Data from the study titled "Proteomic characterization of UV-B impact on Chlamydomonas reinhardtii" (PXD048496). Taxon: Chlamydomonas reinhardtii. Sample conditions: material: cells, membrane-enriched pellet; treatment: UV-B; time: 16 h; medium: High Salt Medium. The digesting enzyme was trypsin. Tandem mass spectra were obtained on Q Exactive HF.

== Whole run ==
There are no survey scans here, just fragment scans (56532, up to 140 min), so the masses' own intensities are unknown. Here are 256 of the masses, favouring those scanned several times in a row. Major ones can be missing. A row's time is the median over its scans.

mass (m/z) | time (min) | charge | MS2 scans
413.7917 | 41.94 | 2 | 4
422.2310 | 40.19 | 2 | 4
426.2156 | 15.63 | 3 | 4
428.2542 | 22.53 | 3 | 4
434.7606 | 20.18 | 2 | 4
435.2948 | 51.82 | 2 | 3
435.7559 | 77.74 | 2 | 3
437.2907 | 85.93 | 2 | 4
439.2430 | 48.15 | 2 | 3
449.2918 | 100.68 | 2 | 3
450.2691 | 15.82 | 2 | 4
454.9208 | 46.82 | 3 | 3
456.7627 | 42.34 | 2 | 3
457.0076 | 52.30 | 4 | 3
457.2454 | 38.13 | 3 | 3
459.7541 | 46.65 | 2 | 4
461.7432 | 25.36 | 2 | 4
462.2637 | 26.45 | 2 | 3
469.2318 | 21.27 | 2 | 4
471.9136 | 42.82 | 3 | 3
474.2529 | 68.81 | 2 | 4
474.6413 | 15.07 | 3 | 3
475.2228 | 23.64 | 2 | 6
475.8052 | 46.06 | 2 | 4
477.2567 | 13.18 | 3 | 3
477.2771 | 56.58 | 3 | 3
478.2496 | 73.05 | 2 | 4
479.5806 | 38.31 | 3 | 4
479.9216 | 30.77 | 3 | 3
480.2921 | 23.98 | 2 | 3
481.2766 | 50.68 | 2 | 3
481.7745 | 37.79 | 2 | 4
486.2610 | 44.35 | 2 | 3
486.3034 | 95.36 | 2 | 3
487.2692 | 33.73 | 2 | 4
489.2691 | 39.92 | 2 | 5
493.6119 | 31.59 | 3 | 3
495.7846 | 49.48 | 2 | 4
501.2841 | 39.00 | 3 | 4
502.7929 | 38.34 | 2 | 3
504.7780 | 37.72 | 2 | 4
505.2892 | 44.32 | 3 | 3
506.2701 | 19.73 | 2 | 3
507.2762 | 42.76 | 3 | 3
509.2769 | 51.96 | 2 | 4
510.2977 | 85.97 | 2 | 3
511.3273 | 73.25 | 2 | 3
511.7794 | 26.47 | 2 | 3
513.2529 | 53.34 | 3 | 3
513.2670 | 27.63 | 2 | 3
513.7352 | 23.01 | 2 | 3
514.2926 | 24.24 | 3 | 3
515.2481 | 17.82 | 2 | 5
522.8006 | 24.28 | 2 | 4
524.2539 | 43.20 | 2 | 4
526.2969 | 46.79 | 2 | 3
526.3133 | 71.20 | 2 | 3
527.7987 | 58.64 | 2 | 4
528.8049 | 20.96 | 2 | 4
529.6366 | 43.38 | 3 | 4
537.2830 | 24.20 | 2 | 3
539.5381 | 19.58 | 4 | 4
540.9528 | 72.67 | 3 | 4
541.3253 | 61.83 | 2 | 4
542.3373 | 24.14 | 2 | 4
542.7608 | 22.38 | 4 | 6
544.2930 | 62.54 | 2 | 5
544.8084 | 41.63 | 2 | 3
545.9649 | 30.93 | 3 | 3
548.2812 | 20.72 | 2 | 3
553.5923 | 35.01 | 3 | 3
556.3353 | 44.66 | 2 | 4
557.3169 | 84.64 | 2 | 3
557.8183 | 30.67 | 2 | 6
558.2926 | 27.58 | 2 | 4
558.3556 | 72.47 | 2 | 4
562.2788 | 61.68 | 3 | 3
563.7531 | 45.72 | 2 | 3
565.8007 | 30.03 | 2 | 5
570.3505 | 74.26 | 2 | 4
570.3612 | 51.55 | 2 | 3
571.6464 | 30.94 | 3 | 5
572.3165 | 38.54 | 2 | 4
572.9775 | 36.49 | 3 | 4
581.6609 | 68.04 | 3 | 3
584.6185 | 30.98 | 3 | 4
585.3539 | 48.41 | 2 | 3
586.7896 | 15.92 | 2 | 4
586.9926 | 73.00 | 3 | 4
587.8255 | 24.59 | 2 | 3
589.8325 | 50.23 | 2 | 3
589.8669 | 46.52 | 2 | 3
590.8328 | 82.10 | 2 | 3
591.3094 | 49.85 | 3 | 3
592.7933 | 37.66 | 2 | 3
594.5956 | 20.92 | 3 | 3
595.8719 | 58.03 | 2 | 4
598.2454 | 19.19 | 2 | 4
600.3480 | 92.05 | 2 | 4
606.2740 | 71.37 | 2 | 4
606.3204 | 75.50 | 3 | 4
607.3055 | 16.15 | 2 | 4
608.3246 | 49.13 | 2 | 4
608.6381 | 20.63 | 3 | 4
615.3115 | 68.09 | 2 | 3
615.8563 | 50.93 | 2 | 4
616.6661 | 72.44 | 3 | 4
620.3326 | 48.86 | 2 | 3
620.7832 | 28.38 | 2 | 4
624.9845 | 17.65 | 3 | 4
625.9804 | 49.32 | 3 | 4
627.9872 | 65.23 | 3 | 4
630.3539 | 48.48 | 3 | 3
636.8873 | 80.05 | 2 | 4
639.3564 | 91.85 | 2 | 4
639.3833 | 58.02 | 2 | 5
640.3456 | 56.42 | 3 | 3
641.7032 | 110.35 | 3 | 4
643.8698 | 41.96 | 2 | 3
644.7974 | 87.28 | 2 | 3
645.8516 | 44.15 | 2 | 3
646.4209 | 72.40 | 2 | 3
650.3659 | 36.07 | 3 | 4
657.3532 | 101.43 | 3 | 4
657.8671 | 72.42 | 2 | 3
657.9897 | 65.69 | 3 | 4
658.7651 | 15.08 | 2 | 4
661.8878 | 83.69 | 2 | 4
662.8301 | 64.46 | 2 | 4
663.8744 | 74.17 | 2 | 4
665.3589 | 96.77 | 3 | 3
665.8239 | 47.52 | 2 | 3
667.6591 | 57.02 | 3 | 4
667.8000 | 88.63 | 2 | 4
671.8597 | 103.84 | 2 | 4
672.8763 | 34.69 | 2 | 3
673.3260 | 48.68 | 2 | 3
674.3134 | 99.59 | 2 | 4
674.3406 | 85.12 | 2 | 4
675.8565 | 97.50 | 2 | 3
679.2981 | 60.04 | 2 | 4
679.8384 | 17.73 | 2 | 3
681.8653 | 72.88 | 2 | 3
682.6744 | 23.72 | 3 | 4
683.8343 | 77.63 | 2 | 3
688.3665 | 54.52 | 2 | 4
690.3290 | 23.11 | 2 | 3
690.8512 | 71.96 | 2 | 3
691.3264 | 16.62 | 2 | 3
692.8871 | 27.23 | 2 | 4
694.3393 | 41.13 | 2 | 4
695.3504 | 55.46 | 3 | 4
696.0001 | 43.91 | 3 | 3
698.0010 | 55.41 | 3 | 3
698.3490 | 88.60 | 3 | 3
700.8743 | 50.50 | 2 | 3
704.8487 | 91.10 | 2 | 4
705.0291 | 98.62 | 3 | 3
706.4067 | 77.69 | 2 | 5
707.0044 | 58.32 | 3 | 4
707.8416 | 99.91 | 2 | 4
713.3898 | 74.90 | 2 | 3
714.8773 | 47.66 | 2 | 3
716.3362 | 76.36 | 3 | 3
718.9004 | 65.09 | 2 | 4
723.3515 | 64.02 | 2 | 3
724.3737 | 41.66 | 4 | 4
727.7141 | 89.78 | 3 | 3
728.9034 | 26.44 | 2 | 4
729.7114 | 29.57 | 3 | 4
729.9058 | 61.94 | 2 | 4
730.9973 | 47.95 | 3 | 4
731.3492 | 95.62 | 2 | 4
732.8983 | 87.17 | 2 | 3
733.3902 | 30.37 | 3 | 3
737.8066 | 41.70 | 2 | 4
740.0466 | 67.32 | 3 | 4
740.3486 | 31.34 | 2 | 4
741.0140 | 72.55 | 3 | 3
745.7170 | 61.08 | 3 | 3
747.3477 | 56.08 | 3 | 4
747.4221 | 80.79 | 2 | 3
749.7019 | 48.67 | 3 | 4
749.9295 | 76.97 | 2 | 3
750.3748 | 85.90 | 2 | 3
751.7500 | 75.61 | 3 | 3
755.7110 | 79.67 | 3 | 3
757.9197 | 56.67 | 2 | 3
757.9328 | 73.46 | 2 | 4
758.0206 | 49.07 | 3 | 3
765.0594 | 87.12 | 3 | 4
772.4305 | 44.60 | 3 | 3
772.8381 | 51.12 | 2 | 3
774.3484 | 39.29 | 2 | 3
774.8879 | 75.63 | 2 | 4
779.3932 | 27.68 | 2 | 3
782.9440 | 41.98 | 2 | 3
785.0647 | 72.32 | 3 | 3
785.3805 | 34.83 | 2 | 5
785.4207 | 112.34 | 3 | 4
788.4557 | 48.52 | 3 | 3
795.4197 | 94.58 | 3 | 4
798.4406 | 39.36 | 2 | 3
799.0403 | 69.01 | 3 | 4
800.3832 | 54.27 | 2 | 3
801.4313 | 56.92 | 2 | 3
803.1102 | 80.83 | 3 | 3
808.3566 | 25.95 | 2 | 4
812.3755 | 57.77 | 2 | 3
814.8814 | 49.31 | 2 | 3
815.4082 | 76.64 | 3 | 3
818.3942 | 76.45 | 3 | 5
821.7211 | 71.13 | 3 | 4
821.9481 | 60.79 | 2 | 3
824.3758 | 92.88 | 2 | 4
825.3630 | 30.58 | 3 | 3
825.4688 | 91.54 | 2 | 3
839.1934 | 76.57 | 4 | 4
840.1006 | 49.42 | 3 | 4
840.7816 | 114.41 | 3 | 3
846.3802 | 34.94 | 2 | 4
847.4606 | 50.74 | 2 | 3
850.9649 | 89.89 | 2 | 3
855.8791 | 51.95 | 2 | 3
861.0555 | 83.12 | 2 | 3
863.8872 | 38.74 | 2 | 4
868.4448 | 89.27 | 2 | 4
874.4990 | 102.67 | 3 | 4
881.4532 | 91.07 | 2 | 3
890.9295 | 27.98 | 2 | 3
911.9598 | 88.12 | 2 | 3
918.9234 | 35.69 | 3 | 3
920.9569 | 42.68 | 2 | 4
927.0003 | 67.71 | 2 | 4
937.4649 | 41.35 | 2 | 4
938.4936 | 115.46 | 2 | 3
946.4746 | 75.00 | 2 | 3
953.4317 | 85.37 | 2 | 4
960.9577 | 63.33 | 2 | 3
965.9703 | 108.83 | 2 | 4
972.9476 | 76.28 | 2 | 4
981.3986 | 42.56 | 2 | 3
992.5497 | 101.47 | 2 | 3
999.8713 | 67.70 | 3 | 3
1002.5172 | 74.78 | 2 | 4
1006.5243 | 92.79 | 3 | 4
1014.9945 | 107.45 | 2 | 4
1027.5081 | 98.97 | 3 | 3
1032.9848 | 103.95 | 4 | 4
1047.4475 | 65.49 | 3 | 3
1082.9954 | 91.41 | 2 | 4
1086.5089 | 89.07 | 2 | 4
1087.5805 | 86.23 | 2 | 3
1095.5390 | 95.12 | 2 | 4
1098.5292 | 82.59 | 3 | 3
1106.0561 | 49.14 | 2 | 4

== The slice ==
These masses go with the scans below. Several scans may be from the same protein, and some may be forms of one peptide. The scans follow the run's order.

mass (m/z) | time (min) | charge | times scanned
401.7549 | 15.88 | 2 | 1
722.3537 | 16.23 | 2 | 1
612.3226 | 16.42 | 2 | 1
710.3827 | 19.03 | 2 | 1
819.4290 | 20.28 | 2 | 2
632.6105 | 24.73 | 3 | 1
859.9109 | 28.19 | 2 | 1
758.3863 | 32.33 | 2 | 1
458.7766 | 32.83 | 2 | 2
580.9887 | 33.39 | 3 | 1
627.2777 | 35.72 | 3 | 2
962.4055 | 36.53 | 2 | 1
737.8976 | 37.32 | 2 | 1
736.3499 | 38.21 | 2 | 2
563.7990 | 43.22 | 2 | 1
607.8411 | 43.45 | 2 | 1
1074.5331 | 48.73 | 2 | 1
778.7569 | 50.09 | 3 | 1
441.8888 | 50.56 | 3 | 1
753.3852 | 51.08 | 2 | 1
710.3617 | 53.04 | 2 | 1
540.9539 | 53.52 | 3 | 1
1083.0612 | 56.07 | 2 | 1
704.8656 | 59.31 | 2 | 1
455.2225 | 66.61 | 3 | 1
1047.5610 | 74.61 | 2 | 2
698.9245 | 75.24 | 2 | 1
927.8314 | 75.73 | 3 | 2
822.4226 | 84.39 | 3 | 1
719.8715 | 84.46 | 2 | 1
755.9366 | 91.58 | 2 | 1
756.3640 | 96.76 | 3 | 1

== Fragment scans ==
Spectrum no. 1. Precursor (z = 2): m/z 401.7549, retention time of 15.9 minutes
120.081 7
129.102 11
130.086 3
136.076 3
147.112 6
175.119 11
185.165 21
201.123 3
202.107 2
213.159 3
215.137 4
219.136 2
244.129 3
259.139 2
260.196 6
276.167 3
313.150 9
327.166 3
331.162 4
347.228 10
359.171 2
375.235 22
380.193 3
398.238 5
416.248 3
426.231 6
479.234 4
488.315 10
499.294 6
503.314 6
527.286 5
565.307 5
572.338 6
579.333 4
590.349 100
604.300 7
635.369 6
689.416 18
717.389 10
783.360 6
Ion assignments: 147.112 y1; 260.196 y2; 347.228 y3; 503.314 y5; 590.349 y6; 689.416 y7; 213.159 b2; 129.102 y1-H2O; 130.086 y1-NH3; 215.137 y4-NH3++; 572.338 y6-H2O; 185.165 a2; 201.123 internal SL; 244.129 internal VSG; 331.162 internal SGVS
Best candidate: LVSGVSLK
P(correct): 0.99
Runners-up: none found
Source protein: Lhc-like protein Lhl1 (Lhl1, Q5W9T4)

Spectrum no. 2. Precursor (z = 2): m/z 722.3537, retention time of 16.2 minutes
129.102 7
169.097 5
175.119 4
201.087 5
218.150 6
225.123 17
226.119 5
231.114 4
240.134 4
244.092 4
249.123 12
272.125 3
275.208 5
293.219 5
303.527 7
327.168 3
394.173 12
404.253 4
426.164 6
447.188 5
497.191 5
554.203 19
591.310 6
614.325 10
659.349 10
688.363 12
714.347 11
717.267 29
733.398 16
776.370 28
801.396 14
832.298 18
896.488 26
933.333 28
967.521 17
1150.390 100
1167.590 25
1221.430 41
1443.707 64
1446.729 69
Ion assignments: 275.208 y2; 404.253 y3; 733.398 y6; 896.488 y7; 967.521 y8; 1167.590 y10; 129.102 y1-H2O; 249.123 a2; 1443.707 prec
Best candidate: EFAEAYTEVEKK
P(correct): 0.99
Runners-up: none found
Source protein: H/ACA ribonucleoprotein complex subunit 2 (CHLRE_16g690500v5, A8JB67)

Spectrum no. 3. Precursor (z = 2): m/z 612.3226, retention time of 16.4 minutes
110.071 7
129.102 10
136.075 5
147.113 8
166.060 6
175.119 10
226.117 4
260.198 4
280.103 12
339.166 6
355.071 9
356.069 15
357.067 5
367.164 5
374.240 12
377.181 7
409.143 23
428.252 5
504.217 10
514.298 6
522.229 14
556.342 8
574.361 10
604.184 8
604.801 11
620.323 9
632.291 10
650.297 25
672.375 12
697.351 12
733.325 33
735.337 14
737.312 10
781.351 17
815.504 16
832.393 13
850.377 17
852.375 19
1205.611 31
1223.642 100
Ion assignments: 147.113 y1; 260.198 y2; 374.240 y3; 574.361 y5; 815.504 y7; 166.060 b1; 280.103 b2; 409.143 b3; 522.229 b4; 650.297 b5; 129.102 y1-H2O; 556.342 y5-H2O; 504.217 b4-H2O; 632.291 b5-H2O; 733.325 b6-H2O; 367.164 b6-H2O++; 832.393 b7-H2O; 1223.642 prec; 428.252 internal TVNI; 110.071 imm H
Best candidate: [+27.9949]-HNEIQTVNIK
P(correct): 0.90
Runners-up: none found
Source protein: Coatomer subunit beta' (CHLRE_02g118500v5, A8JGS8)

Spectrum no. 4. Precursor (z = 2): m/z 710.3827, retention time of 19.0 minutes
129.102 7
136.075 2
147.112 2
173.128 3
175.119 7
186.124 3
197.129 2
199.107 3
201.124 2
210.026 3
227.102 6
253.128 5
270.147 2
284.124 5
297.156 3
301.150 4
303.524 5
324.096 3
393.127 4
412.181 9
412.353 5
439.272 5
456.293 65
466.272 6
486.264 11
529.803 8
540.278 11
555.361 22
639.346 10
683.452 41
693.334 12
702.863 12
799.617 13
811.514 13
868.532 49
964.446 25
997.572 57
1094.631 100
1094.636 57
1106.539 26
Ion assignments: 175.119 y1; 456.293 y4; 555.361 y5; 683.452 y6; 811.514 y7; 868.532 y8; 997.572 y9; 1094.631 y10; 439.272 y4-NH3; 197.129 internal VP; 199.107 internal PE-CO; 227.102 internal PE; 284.124 internal PEG; 412.181 internal PEGQ; 540.278 internal PEGQK; 639.346 internal PEGQKV
Best candidate: [-17.0265]-QDVPEGQKVPLAR
P(correct): 0.99
Runners-up: none found
Source protein: Vesicle-fusing ATPase (CHLRE_10g461250v5, A8I175)

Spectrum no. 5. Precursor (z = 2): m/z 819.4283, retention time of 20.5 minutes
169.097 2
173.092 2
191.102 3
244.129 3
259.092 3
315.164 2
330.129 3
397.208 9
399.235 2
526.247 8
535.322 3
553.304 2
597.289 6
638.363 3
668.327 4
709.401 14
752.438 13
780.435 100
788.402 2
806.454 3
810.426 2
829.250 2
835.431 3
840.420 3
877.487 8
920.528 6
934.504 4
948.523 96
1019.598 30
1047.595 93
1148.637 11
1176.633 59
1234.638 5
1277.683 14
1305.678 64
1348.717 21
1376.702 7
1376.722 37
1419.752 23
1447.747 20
Ion assignments: 191.102 y2; 399.235 b3; 638.363 b6; 709.401 b7; 780.435 b8; 877.487 b9; 948.523 b10; 1047.595 b11; 1176.633 b12; 1305.678 b13; 1376.722 b14; 1447.747 b15; 173.092 y2-H2O; 244.129 y3-H2O; 315.164 y4-H2O; 752.438 a8; 920.528 a10; 1019.598 a11; 1148.637 a12; 1277.683 a13; 1348.717 a14; 1419.752 a15; 810.426 prec-H2O++; 169.097 internal PA; 259.092 internal EE; 330.129 internal EEA; 397.208 internal PAVE; 526.247 internal PAVEE; 597.289 internal PAVEEA
Best candidate: IERPAAAAPAVEEAATA
P(correct): 0.99
Runners-up: none found
Source protein: Small ribosomal subunit protein eS1 (CHLREDRAFT_168484, A8HS48)

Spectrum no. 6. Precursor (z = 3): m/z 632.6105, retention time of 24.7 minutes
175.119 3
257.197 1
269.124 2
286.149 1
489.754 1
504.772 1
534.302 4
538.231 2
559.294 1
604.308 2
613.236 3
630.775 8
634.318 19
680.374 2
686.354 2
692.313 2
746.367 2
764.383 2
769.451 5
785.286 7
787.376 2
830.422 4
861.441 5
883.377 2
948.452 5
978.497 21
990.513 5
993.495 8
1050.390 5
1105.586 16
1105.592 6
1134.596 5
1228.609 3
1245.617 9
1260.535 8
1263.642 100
Ion assignments: 175.119 y1; 613.236 y4; 785.286 y6; 1050.390 y9; 1260.535 y11; 630.775 y11++
Best candidate: M[+15.9949]QFNVPIAGHGDC[+57.0215]YDR
P(correct): 0.90
Runners-up: none found
Source protein: NADH dehydrogenase subunit 7 (CHLRE_09g405850v5, Q6V9A8)

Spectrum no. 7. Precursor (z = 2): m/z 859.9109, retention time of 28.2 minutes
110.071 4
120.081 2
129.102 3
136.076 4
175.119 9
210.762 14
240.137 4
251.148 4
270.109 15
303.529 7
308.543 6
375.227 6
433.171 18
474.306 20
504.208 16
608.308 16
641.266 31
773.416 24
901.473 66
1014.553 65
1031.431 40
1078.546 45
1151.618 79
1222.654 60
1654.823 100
Ion assignments: 175.119 y1; 474.306 y4; 1078.546 y9; 608.308 y10++; 270.109 b3; 433.171 b4; 504.208 b5; 641.266 b6; 773.416 y7-CH4SO; 901.473 y8-CH4SO; 1014.553 y9-CH4SO; 1151.618 y10-CH4SO; 1222.654 y11-CH4SO; 110.071 imm H; 136.076 imm Y
Best candidate: [+27.9949]-SPGYAHLQM[+15.9949]TDVISR
P(correct): 0.40
Runners-up: none of these (0.60)
Source protein: NADH dehydrogenase subunit 7 (CHLRE_09g405850v5, Q6V9A8), if the peptide is right

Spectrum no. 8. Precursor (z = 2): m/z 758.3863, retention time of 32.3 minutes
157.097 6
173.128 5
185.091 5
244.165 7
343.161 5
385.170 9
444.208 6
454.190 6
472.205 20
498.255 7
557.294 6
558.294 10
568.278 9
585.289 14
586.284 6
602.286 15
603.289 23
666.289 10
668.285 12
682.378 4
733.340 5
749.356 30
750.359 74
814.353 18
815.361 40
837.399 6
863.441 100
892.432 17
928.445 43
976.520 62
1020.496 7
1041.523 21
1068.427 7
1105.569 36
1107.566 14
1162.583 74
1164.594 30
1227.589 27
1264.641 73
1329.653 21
Ion assignments: 244.165 y2; 892.432 y8; 1020.496 y9; 558.294 y10-H2O++
Best candidate: VEGPIQYDAAIDPK
P(correct): 0.60
Runners-up: none of these (0.40)
Source protein: Phosphate acetyltransferase (CHLRE_09g396650v5, A8IZZ9), if the peptide is right

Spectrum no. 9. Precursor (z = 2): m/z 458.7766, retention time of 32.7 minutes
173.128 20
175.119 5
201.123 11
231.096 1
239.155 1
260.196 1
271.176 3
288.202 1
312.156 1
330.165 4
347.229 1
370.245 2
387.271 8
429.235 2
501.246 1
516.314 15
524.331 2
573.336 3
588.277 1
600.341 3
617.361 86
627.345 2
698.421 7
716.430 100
Ion assignments: 175.119 y1; 288.202 y2; 387.271 y3; 516.314 y4; 617.361 y5; 716.430 y6; 201.123 b2; 271.176 y2-NH3; 370.245 y3-NH3; 698.421 y6-H2O; 173.128 a2; 231.096 internal TE; 312.156 internal VTE-H2O; 330.165 internal VTE; 429.235 internal VTEV
Best candidate: SLVTEVIR
P(correct): 0.99
Runners-up: none found
Source protein: Large ribosomal subunit protein bL17c (CHLRE_02g108850v5, A8I3M4)

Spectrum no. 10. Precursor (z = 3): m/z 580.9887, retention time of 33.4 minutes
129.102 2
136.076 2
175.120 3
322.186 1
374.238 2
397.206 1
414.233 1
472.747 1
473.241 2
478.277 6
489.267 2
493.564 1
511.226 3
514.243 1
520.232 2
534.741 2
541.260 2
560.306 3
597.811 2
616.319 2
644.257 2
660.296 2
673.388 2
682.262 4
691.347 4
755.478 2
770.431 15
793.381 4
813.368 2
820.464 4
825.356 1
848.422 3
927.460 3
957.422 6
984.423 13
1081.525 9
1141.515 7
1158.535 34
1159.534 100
Ion assignments: 374.238 y4; 489.267 y5; 560.306 y6; 673.388 y7; 770.431 y8; 820.464 y16++; 616.319 b6; 129.102 y1-H2O
Best candidate: TTGDKILNQPLADIGGK
P(correct): 0.90
Runners-up: none found
Source protein: Porphobilinogen deaminase, chloroplastic (CHLRE_16g663900v5, A8JFB1)

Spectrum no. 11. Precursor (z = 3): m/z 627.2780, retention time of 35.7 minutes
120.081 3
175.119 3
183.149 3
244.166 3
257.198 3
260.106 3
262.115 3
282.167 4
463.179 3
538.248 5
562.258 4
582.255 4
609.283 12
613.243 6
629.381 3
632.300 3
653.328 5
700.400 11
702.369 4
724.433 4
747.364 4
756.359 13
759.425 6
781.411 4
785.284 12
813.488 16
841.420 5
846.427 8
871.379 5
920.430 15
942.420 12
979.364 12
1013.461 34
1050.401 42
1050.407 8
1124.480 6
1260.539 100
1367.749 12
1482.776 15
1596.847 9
Relative to scan 6, the neutral mass is about 16.00 Da lighter. Recurring here: scan 6's y1, y4, y6, y9 and y11.
Ion assignments: 175.119 y1; 613.243 y4; 785.284 y6; 979.364 y8; 1050.407 y9; 582.255 y10++; 1260.539 y11; 260.106 b2; 120.081 imm F
Best candidate: MQFNVPIAGHGDC[+57.0215]YDR
P(correct): 0.99
Runners-up: none found
Source protein: NADH dehydrogenase subunit 7 (CHLRE_09g405850v5, Q6V9A8)

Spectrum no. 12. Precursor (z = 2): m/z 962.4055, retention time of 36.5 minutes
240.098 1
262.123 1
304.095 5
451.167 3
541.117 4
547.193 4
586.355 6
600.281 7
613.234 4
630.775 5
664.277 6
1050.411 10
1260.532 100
Ion assignments: 613.234 y4; 1050.411 y9; 1260.532 y11; 630.775 y11++; 304.095 b2; 451.167 b3; 664.277 b5; 240.098 b2-CH4SO; 547.193 b4-H2O; 600.281 b5-CH4SO
Best candidate: [+27.9949]-M[+15.9949]QFNVPIAGHGDC[+57.0215]YDR
P(correct): 0.40
Runners-up: none of these (0.60)
Source protein: NADH dehydrogenase subunit 7 (CHLRE_09g405850v5, Q6V9A8), if the peptide is right

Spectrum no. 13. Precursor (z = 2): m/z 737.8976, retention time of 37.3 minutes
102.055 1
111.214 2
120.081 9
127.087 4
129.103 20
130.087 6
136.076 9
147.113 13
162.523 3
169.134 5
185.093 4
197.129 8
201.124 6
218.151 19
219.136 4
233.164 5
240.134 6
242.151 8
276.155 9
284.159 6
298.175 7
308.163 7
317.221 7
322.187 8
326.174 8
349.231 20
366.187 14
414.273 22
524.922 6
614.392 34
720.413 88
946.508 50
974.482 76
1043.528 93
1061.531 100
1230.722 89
Ion assignments: 147.113 y1; 218.151 y2; 317.221 y3; 414.273 y4; 614.392 y6; 1230.722 y11; 974.482 b8; 1061.531 b9; 129.103 y1-H2O; 130.087 y1-NH3; 201.124 y2-NH3; 1043.528 b9-H2O; 102.055 a1; 946.508 a8; 169.134 internal PV-CO; 185.093 internal SP; 197.129 internal PV; 298.175 internal ISP; 120.081 imm F
Best candidate: EDVRDVFISPVAK
P(correct): 0.99
Runners-up: none found
Source protein: Porphobilinogen deaminase, chloroplastic (CHLRE_16g663900v5, A8JFB1)

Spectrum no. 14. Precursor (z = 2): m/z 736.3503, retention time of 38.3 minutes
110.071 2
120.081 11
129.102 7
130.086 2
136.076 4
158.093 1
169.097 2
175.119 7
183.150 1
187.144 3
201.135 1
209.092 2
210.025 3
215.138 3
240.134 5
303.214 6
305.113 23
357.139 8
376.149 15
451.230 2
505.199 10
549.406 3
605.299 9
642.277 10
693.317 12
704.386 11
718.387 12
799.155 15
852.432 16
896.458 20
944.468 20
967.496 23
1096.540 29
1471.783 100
Ion assignments: 896.458 y7; 967.496 y8; 1096.540 y9; 305.113 b2; 376.149 b3; 505.199 b4; 129.102 y1-H2O; 130.086 y1-NH3; 120.081 imm F; 136.076 imm Y
Best candidate: [+27.9949]-EFAEAYTEVEKK
P(correct): 0.40
Runners-up: none of these (0.60)
Source protein: H/ACA ribonucleoprotein complex subunit 2 (CHLRE_16g690500v5, A8JB67), if the peptide is right

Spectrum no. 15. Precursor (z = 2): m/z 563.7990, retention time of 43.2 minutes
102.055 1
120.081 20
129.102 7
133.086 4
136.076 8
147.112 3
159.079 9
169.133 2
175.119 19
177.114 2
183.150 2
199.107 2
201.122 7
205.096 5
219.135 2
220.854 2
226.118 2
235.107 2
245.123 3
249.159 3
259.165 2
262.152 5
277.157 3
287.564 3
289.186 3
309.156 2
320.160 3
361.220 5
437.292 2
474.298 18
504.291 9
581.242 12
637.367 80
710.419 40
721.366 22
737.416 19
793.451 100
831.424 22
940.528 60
Ion assignments: 175.119 y1; 262.152 y2; 361.220 y3; 474.298 y4; 637.367 y5; 793.451 y7; 940.528 y8; 245.123 y2-NH3; 159.079 a2; 205.096 internal FG; 249.159 internal YL-CO; 277.157 internal YL; 320.160 internal GVY; 102.055 imm E; 120.081 imm F; 136.076 imm Y
Best candidate: GEFGVYLVSR
P(correct): 0.99
Runners-up: none found
Source protein: NADH dehydrogenase subunit 7 (CHLRE_09g405850v5, Q6V9A8)

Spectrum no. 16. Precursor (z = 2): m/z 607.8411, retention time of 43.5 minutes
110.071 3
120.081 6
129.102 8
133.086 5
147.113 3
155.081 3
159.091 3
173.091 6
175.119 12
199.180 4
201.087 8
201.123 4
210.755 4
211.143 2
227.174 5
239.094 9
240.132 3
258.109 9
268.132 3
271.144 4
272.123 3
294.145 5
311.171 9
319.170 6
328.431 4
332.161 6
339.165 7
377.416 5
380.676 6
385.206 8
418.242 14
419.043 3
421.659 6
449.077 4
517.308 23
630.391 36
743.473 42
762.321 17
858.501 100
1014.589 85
Ion assignments: 175.119 y1; 319.170 y3; 418.242 y4; 517.308 y5; 630.391 y6; 743.473 y7; 858.501 y8; 1014.589 y10; 201.087 b2; 258.109 b3; 339.165 b4-H2O; 173.091 a2; 199.180 internal LL-CO; 227.174 internal LL; 272.123 internal GVD; 385.206 internal GVDL
Best candidate: AEGVDLLVVGSR
P(correct): 0.99
Runners-up: none found
Source protein: UspA domain-containing protein (CHLRE_07g356850v5, A0A2K3DLP2)

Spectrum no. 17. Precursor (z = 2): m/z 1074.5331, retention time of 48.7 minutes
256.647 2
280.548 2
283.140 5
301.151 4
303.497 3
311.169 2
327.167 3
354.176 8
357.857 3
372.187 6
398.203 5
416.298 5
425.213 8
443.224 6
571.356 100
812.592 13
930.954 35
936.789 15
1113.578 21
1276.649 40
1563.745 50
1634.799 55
Ion assignments: 571.356 y5; 1113.578 y10; 1276.649 y11; 1634.799 y15; 301.151 b4; 372.187 b5; 443.224 b6; 283.140 b4-H2O; 354.176 b5-H2O; 425.213 b6-H2O
Best candidate: AASAAAAAGTEYLNEADPSVLR
P(correct): 0.90
Runners-up: none found
Source protein: Cytochrome P450 (CHLRE_08g373100v5, A0A2K3DHB8)

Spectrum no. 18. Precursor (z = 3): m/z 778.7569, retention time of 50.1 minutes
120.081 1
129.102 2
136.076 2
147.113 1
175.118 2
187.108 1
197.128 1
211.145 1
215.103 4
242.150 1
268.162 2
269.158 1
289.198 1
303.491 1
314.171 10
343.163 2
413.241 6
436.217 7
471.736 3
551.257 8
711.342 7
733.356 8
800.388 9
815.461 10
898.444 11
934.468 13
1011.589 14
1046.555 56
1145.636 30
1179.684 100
Ion assignments: 175.118 y1; 815.461 y8; 1011.589 y10; 1179.684 y12; 800.388 b10; 711.342 b9-H2O; 197.128 internal PV; 242.150 internal LQ
Best candidate: ASQGATAAAAAAAAAPAPVATVAGLQR
P(correct): 0.60
Runners-up: none of these (0.40)
Source protein: Uncharacterized protein (CHLRE_07g324000v5, A0A2K3DJ82), if the peptide is right

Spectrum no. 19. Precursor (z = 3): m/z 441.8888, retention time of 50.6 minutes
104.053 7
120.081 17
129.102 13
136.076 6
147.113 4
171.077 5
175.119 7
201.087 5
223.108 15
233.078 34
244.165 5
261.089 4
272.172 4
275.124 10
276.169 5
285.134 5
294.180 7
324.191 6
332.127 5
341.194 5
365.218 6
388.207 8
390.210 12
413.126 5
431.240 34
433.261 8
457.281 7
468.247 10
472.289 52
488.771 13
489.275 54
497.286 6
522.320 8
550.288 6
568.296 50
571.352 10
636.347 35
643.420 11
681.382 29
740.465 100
Ion assignments: 147.113 y1; 294.180 y2; 431.240 y3; 568.296 y4; 681.382 y5; 341.194 y5++; 433.261 y7++; 129.102 y1-H2O; 276.169 y2-H2O; 550.288 y4-H2O; 488.771 y8-H2O++; 171.077 a2; 332.127 internal MEA; 388.207 internal IHH; 104.053 imm M; 120.081 imm F
Best candidate: [-17.0265]-QSMEALIHHFK
P(correct): 0.99
Runners-up: none found
Source protein: NADH dehydrogenase subunit 7 (CHLRE_09g405850v5, Q6V9A8)

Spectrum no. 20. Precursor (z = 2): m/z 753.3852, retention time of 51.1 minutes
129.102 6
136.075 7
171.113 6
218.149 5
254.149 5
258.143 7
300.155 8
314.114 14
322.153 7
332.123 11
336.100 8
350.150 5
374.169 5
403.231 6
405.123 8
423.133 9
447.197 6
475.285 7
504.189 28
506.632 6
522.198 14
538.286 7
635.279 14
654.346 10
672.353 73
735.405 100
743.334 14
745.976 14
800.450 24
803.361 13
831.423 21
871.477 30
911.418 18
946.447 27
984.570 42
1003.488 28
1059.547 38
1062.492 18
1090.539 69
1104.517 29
Ion assignments: 672.353 y6; 800.450 y7; 871.477 y8; 984.570 y9; 336.100 b2; 423.133 b3; 522.198 b4; 635.279 b5; 129.102 y1-H2O; 258.143 y2-H2O; 654.346 y6-H2O; 405.123 b3-H2O; 504.189 b4-H2O; 300.155 internal LAD
Best candidate: [+27.9949]-FC[+57.0215]SVIAKPLADEK
P(correct): 0.90
Runners-up: none found
Source protein: H/ACA ribonucleoprotein complex subunit 2 (CHLRE_16g690500v5, A8JB67)

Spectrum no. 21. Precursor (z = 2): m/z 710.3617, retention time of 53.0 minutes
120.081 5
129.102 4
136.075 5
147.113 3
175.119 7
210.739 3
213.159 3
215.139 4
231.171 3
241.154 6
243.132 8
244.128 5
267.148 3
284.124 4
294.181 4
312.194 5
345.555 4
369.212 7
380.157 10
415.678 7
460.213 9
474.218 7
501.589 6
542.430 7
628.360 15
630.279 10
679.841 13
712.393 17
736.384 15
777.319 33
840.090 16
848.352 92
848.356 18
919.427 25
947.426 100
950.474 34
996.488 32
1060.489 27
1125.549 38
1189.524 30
Ion assignments: 231.171 y2; 630.279 b6; 777.319 b7; 848.356 b8; 947.426 b9; 474.218 b9++; 213.159 y2-H2O; 380.157 b7-H2O++; 415.678 b8-H2O++; 1125.549 b11-CH4SO; 919.427 a9
Best candidate: RGDATEM[+15.9949]AVIELV
P(correct): 0.99
Runners-up: none found
Source protein: Large ribosomal subunit protein bL17c (CHLRE_02g108850v5, A8I3M4)

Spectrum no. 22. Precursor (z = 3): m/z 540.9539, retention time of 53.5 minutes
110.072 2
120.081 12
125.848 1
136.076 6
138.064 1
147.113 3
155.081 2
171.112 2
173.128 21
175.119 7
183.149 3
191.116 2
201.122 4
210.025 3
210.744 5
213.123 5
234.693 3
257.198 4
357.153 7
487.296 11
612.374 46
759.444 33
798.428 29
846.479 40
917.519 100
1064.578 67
Ion assignments: 175.119 y1; 612.374 y5; 759.444 y6; 846.479 y7; 917.519 y8; 1064.578 y9; 201.122 b2; 173.128 a2; 120.081 imm F
Best candidate: SLNNQFASFID[-18.0106]KVR
P(correct): 0.75
Runners-up: none of these (0.25)
Source protein: Keratin, type II cytoskeletal 1 (KRT1, P04264, Homo sapiens) (or a close relative), a common contaminant, if the peptide is right

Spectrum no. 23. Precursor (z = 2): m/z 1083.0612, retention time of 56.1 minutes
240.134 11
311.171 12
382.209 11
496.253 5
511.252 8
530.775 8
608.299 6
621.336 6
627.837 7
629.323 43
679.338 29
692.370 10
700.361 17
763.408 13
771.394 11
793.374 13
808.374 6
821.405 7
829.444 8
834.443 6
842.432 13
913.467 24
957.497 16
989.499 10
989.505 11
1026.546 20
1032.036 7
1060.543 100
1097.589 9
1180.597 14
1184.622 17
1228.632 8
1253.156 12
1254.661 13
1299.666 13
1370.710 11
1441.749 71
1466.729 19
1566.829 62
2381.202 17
Ion assignments: -
Best candidate: none found

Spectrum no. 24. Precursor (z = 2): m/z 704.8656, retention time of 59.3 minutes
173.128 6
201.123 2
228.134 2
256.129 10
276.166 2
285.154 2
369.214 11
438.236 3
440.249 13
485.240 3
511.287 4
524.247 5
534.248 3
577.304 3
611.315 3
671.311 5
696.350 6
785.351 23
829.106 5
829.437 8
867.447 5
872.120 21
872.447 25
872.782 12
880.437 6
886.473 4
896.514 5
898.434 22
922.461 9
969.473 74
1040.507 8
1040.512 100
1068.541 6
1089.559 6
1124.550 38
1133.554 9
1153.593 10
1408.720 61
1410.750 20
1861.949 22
Ion assignments: 276.166 y2; 534.248 y4; 671.311 y5; 785.351 y6; 898.434 y7; 969.473 y8; 485.240 y8++; 1040.512 y9; 1153.593 y10; 577.304 y10++; 256.129 b2; 369.214 b3; 440.249 b4; 511.287 b5; 438.236 b8++; 1133.554 b10; 880.437 y7-H2O; 228.134 a2; 696.350 prec-NH3++; 1408.720 prec
Best candidate: [+27.9949]-NLLAALNHEETR
P(correct): 0.80
Runners-up: none of these (0.20)
Source protein: Porphobilinogen deaminase, chloroplastic (CHLRE_16g663900v5, A8JFB1), if the peptide is right

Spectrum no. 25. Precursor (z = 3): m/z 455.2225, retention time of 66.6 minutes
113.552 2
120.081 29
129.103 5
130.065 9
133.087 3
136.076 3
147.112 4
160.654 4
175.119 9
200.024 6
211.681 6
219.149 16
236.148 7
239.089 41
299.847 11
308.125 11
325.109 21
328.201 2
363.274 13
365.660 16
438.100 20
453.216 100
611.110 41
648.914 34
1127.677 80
Ion assignments: -
Best candidate: unknown

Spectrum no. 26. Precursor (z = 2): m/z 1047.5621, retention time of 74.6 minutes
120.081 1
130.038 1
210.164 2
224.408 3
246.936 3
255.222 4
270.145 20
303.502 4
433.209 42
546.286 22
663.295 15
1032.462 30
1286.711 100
Ion assignments: 1286.711 y13; 270.145 b2; 433.209 b3; 546.286 b4
Best candidate: [+27.9949]-IQYIYVPSKEDLGAAALSK
P(correct): 0.40
Runners-up: none of these (0.60)
Source protein: H/ACA ribonucleoprotein complex subunit 2 (CHLRE_16g690500v5, A8JB67), if the peptide is right

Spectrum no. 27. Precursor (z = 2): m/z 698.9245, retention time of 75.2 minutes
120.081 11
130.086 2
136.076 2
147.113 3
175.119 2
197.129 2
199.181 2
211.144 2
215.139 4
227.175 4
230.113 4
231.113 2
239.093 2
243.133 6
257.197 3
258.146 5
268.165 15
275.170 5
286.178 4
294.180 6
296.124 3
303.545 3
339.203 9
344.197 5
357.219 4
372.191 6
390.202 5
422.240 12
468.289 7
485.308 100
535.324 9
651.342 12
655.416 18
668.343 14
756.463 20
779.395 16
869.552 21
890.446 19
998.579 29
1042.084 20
Ion assignments: 147.113 y1; 275.170 y2; 485.308 y4; 655.416 y6; 756.463 y7; 869.552 y8; 998.579 y9; 286.178 b3; 130.086 y1-NH3; 258.146 y2-NH3; 468.289 y4-NH3; 268.165 b3-H2O; 197.129 internal TL-H2O; 199.181 internal LL-CO; 211.144 internal IP; 215.139 internal TL; 227.175 internal LL; 243.133 internal LE; 339.203 internal PLQ
Best candidate: ATLLELTGIPLQK
P(correct): 0.99
Runners-up: none found
Source protein: Uncharacterized protein (CHLRE_02g143550v5, A8J0S5)

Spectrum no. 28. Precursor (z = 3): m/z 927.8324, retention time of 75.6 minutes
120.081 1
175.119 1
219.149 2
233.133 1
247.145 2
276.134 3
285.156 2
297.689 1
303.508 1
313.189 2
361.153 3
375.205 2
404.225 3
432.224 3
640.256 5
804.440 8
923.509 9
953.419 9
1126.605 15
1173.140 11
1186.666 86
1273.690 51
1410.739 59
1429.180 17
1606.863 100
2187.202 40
Ion assignments: 175.119 y1; 1186.666 y10; 1273.690 y11; 1410.739 y12; 1606.863 y14; 247.145 b2; 375.205 b3; 432.224 b4; 404.225 y3-NH3; 2187.202 y20-CH4SO; 219.149 a2; 276.134 internal FQ; 285.156 internal QGV; 313.189 internal GVGV; 120.081 imm F
Best candidate: VFQGVGVELVM[+15.9949]PVHSPAVQQIEFVR
P(correct): 0.90
Runners-up: none found
Source protein: Uncharacterized protein (CHLRE_17g734450v5, A8IW44)

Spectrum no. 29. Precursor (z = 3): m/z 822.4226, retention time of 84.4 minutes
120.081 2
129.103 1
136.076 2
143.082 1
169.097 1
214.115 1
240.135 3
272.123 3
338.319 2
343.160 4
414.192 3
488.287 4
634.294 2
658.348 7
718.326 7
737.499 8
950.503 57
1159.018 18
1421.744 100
Ion assignments: 488.287 y4; 950.503 y8; 1421.744 y12; 143.082 b2; 272.123 b3; 343.160 b4; 169.097 internal PA; 240.135 internal PAA; 120.081 imm F; 136.076 imm Y
Best candidate: AAEALADPAAYPNLFPHLDEALR
P(correct): 0.90
Runners-up: none found
Source protein: Coatomer subunit beta' (CHLRE_02g118500v5, A8JGS8)

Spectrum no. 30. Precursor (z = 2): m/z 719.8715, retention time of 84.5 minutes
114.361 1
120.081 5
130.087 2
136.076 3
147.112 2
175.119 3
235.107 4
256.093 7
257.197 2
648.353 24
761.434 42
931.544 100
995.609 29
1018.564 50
Ion assignments: 175.119 y1; 648.353 y6; 761.434 y7; 931.544 y9; 1018.564 y10; 256.093 b3-H2O; 235.107 internal FS; 120.081 imm F
Best candidate: ASDFSGLLMLASAR
P(correct): 0.90
Runners-up: none found
Source protein: Coatomer subunit beta' (CHLRE_02g118500v5, A8JGS8)

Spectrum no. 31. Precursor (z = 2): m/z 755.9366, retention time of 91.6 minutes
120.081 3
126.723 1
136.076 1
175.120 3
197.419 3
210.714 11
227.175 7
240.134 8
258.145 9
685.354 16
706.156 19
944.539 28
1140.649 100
Ion assignments: 175.120 y1; 944.539 y8; 1140.649 y10; 258.145 b3; 240.134 b3-H2O; 227.175 internal LL
Best candidate: GSLLPVLVTDMPLR
P(correct): 0.90
Runners-up: none found
Source protein: Phosphate acetyltransferase (CHLRE_09g396650v5, A8IZZ9)

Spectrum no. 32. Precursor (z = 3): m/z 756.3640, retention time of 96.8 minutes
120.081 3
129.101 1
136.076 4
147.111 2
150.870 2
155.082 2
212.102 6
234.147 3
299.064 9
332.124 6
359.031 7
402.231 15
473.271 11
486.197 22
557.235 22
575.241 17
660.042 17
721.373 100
Ion assignments: 147.111 y1; 234.147 y2; 402.231 y4; 473.271 y5; 129.101 y1-H2O
Best candidate: VEGEEAVGGAANDPAAVEGAAPASK
P(correct): 0.60
Runners-up: none of these (0.40)
Source protein: Iron transporter Ftr1 (FTR1, Q8LL16), if the peptide is right

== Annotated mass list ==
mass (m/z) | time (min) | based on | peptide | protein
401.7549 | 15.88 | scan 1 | LVSGVSLK | Lhl1
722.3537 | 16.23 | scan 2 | EFAEAYTEVEKK | H/ACA ribonucleoprotein complex subunit 2 (A8JB67)
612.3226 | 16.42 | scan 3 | [+27.9949]-HNEIQTVNIK | Coatomer subunit beta' (A8JGS8)
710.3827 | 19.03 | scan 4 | [-17.0265]-QDVPEGQKVPLAR | Vesicle-fusing ATPase (A8I175)
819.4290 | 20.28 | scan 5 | IERPAAAAPAVEEAATA | CHLREDRAFT_168484
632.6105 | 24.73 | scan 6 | M[+15.9949]QFNVPIAGHGDC[+57.0215]YDR | NADH dehydrogenase subunit 7 (Q6V9A8)
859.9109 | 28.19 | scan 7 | [+27.9949]-SPGYAHLQM[+15.9949]TDVISR (only a guess) | NADH dehydrogenase subunit 7 (Q6V9A8), if the peptide is right
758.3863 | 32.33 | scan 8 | VEGPIQYDAAIDPK (uncertain) | Phosphate acetyltransferase (A8IZZ9), if the peptide is right
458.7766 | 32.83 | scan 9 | SLVTEVIR | Large ribosomal subunit protein bL17c (A8I3M4)
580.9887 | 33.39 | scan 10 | TTGDKILNQPLADIGGK | Porphobilinogen deaminase, chloroplastic (A8JFB1)
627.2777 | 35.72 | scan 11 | MQFNVPIAGHGDC[+57.0215]YDR | NADH dehydrogenase subunit 7 (Q6V9A8)
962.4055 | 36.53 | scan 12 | [+27.9949]-M[+15.9949]QFNVPIAGHGDC[+57.0215]YDR (only a guess) | NADH dehydrogenase subunit 7 (Q6V9A8), if the peptide is right
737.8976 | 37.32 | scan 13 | EDVRDVFISPVAK | Porphobilinogen deaminase, chloroplastic (A8JFB1)
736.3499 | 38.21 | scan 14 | [+27.9949]-EFAEAYTEVEKK (only a guess) | H/ACA ribonucleoprotein complex subunit 2 (A8JB67), if the peptide is right
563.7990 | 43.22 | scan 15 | GEFGVYLVSR | NADH dehydrogenase subunit 7 (Q6V9A8)
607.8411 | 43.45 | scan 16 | AEGVDLLVVGSR | UspA domain-containing protein (A0A2K3DLP2)
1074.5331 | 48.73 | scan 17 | AASAAAAAGTEYLNEADPSVLR | Cytochrome P450 (A0A2K3DHB8)
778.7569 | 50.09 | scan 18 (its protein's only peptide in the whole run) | ASQGATAAAAAAAAAPAPVATVAGLQR (uncertain) | Uncharacterized protein (A0A2K3DJ82), if the peptide is right (rests on one peptide)
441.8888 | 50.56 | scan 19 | [-17.0265]-QSMEALIHHFK | NADH dehydrogenase subunit 7 (Q6V9A8)
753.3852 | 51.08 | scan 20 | [+27.9949]-FC[+57.0215]SVIAKPLADEK | H/ACA ribonucleoprotein complex subunit 2 (A8JB67)
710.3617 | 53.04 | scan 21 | RGDATEM[+15.9949]AVIELV | Large ribosomal subunit protein bL17c (A8I3M4)
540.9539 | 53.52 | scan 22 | SLNNQFASFID[-18.0106]KVR (uncertain) | KRT1 of Homo sapiens (or a close relative), a contaminant, if the peptide is right
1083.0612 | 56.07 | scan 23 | no label | -
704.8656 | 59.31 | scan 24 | [+27.9949]-NLLAALNHEETR (uncertain) | Porphobilinogen deaminase, chloroplastic (A8JFB1), if the peptide is right
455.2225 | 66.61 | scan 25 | no label | -
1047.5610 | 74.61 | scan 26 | [+27.9949]-IQYIYVPSKEDLGAAALSK (only a guess) | H/ACA ribonucleoprotein complex subunit 2 (A8JB67), if the peptide is right
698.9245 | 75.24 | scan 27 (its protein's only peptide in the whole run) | ATLLELTGIPLQK | Uncharacterized protein (A8J0S5) (rests on one peptide)
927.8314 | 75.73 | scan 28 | VFQGVGVELVM[+15.9949]PVHSPAVQQIEFVR | Uncharacterized protein (A8IW44)
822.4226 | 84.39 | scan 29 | AAEALADPAAYPNLFPHLDEALR | Coatomer subunit beta' (A8JGS8)
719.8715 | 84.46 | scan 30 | ASDFSGLLMLASAR | Coatomer subunit beta' (A8JGS8)
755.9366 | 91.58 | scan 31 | GSLLPVLVTDMPLR | Phosphate acetyltransferase (A8IZZ9)
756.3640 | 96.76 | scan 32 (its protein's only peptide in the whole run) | VEGEEAVGGAANDPAAVEGAAPASK (uncertain) | FTR1, if the peptide is right (rests on one peptide)

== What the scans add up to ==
- Scans 2 and 20: 2 peptides of H/ACA ribonucleoprotein complex subunit 2 (CHLRE_16g690500v5, A8JB67). These scans cover residues 27-39 and 143-154 of its 162 residues. Scans 14 and 26 may belong here too.
- Scans 3, 29 and 30: 3 peptides of Coatomer subunit beta' (CHLRE_02g118500v5, A8JGS8). These scans cover residues 319-328, 693-706 and 784-806 of its 982 residues.
- Scans 6, 11, 15 and 19: 3 peptides of NADH dehydrogenase subunit 7 (CHLRE_09g405850v5, Q6V9A8). These scans cover residues 318-333, 377-387 and 409-418 of its 467 residues. Scans 7 and 12 may belong here too.
- Scans 9 and 21: 2 peptides of Large ribosomal subunit protein bL17c (CHLRE_02g108850v5, A8I3M4). These scans cover residues 79-86 and 161-173 of its 173 residues.
- Scans 10 and 13: 2 peptides of Porphobilinogen deaminase, chloroplastic (CHLRE_16g663900v5, A8JFB1). These scans cover residues 84-100 and 143-155 of its 349 residues. Scan 24 may belong here too.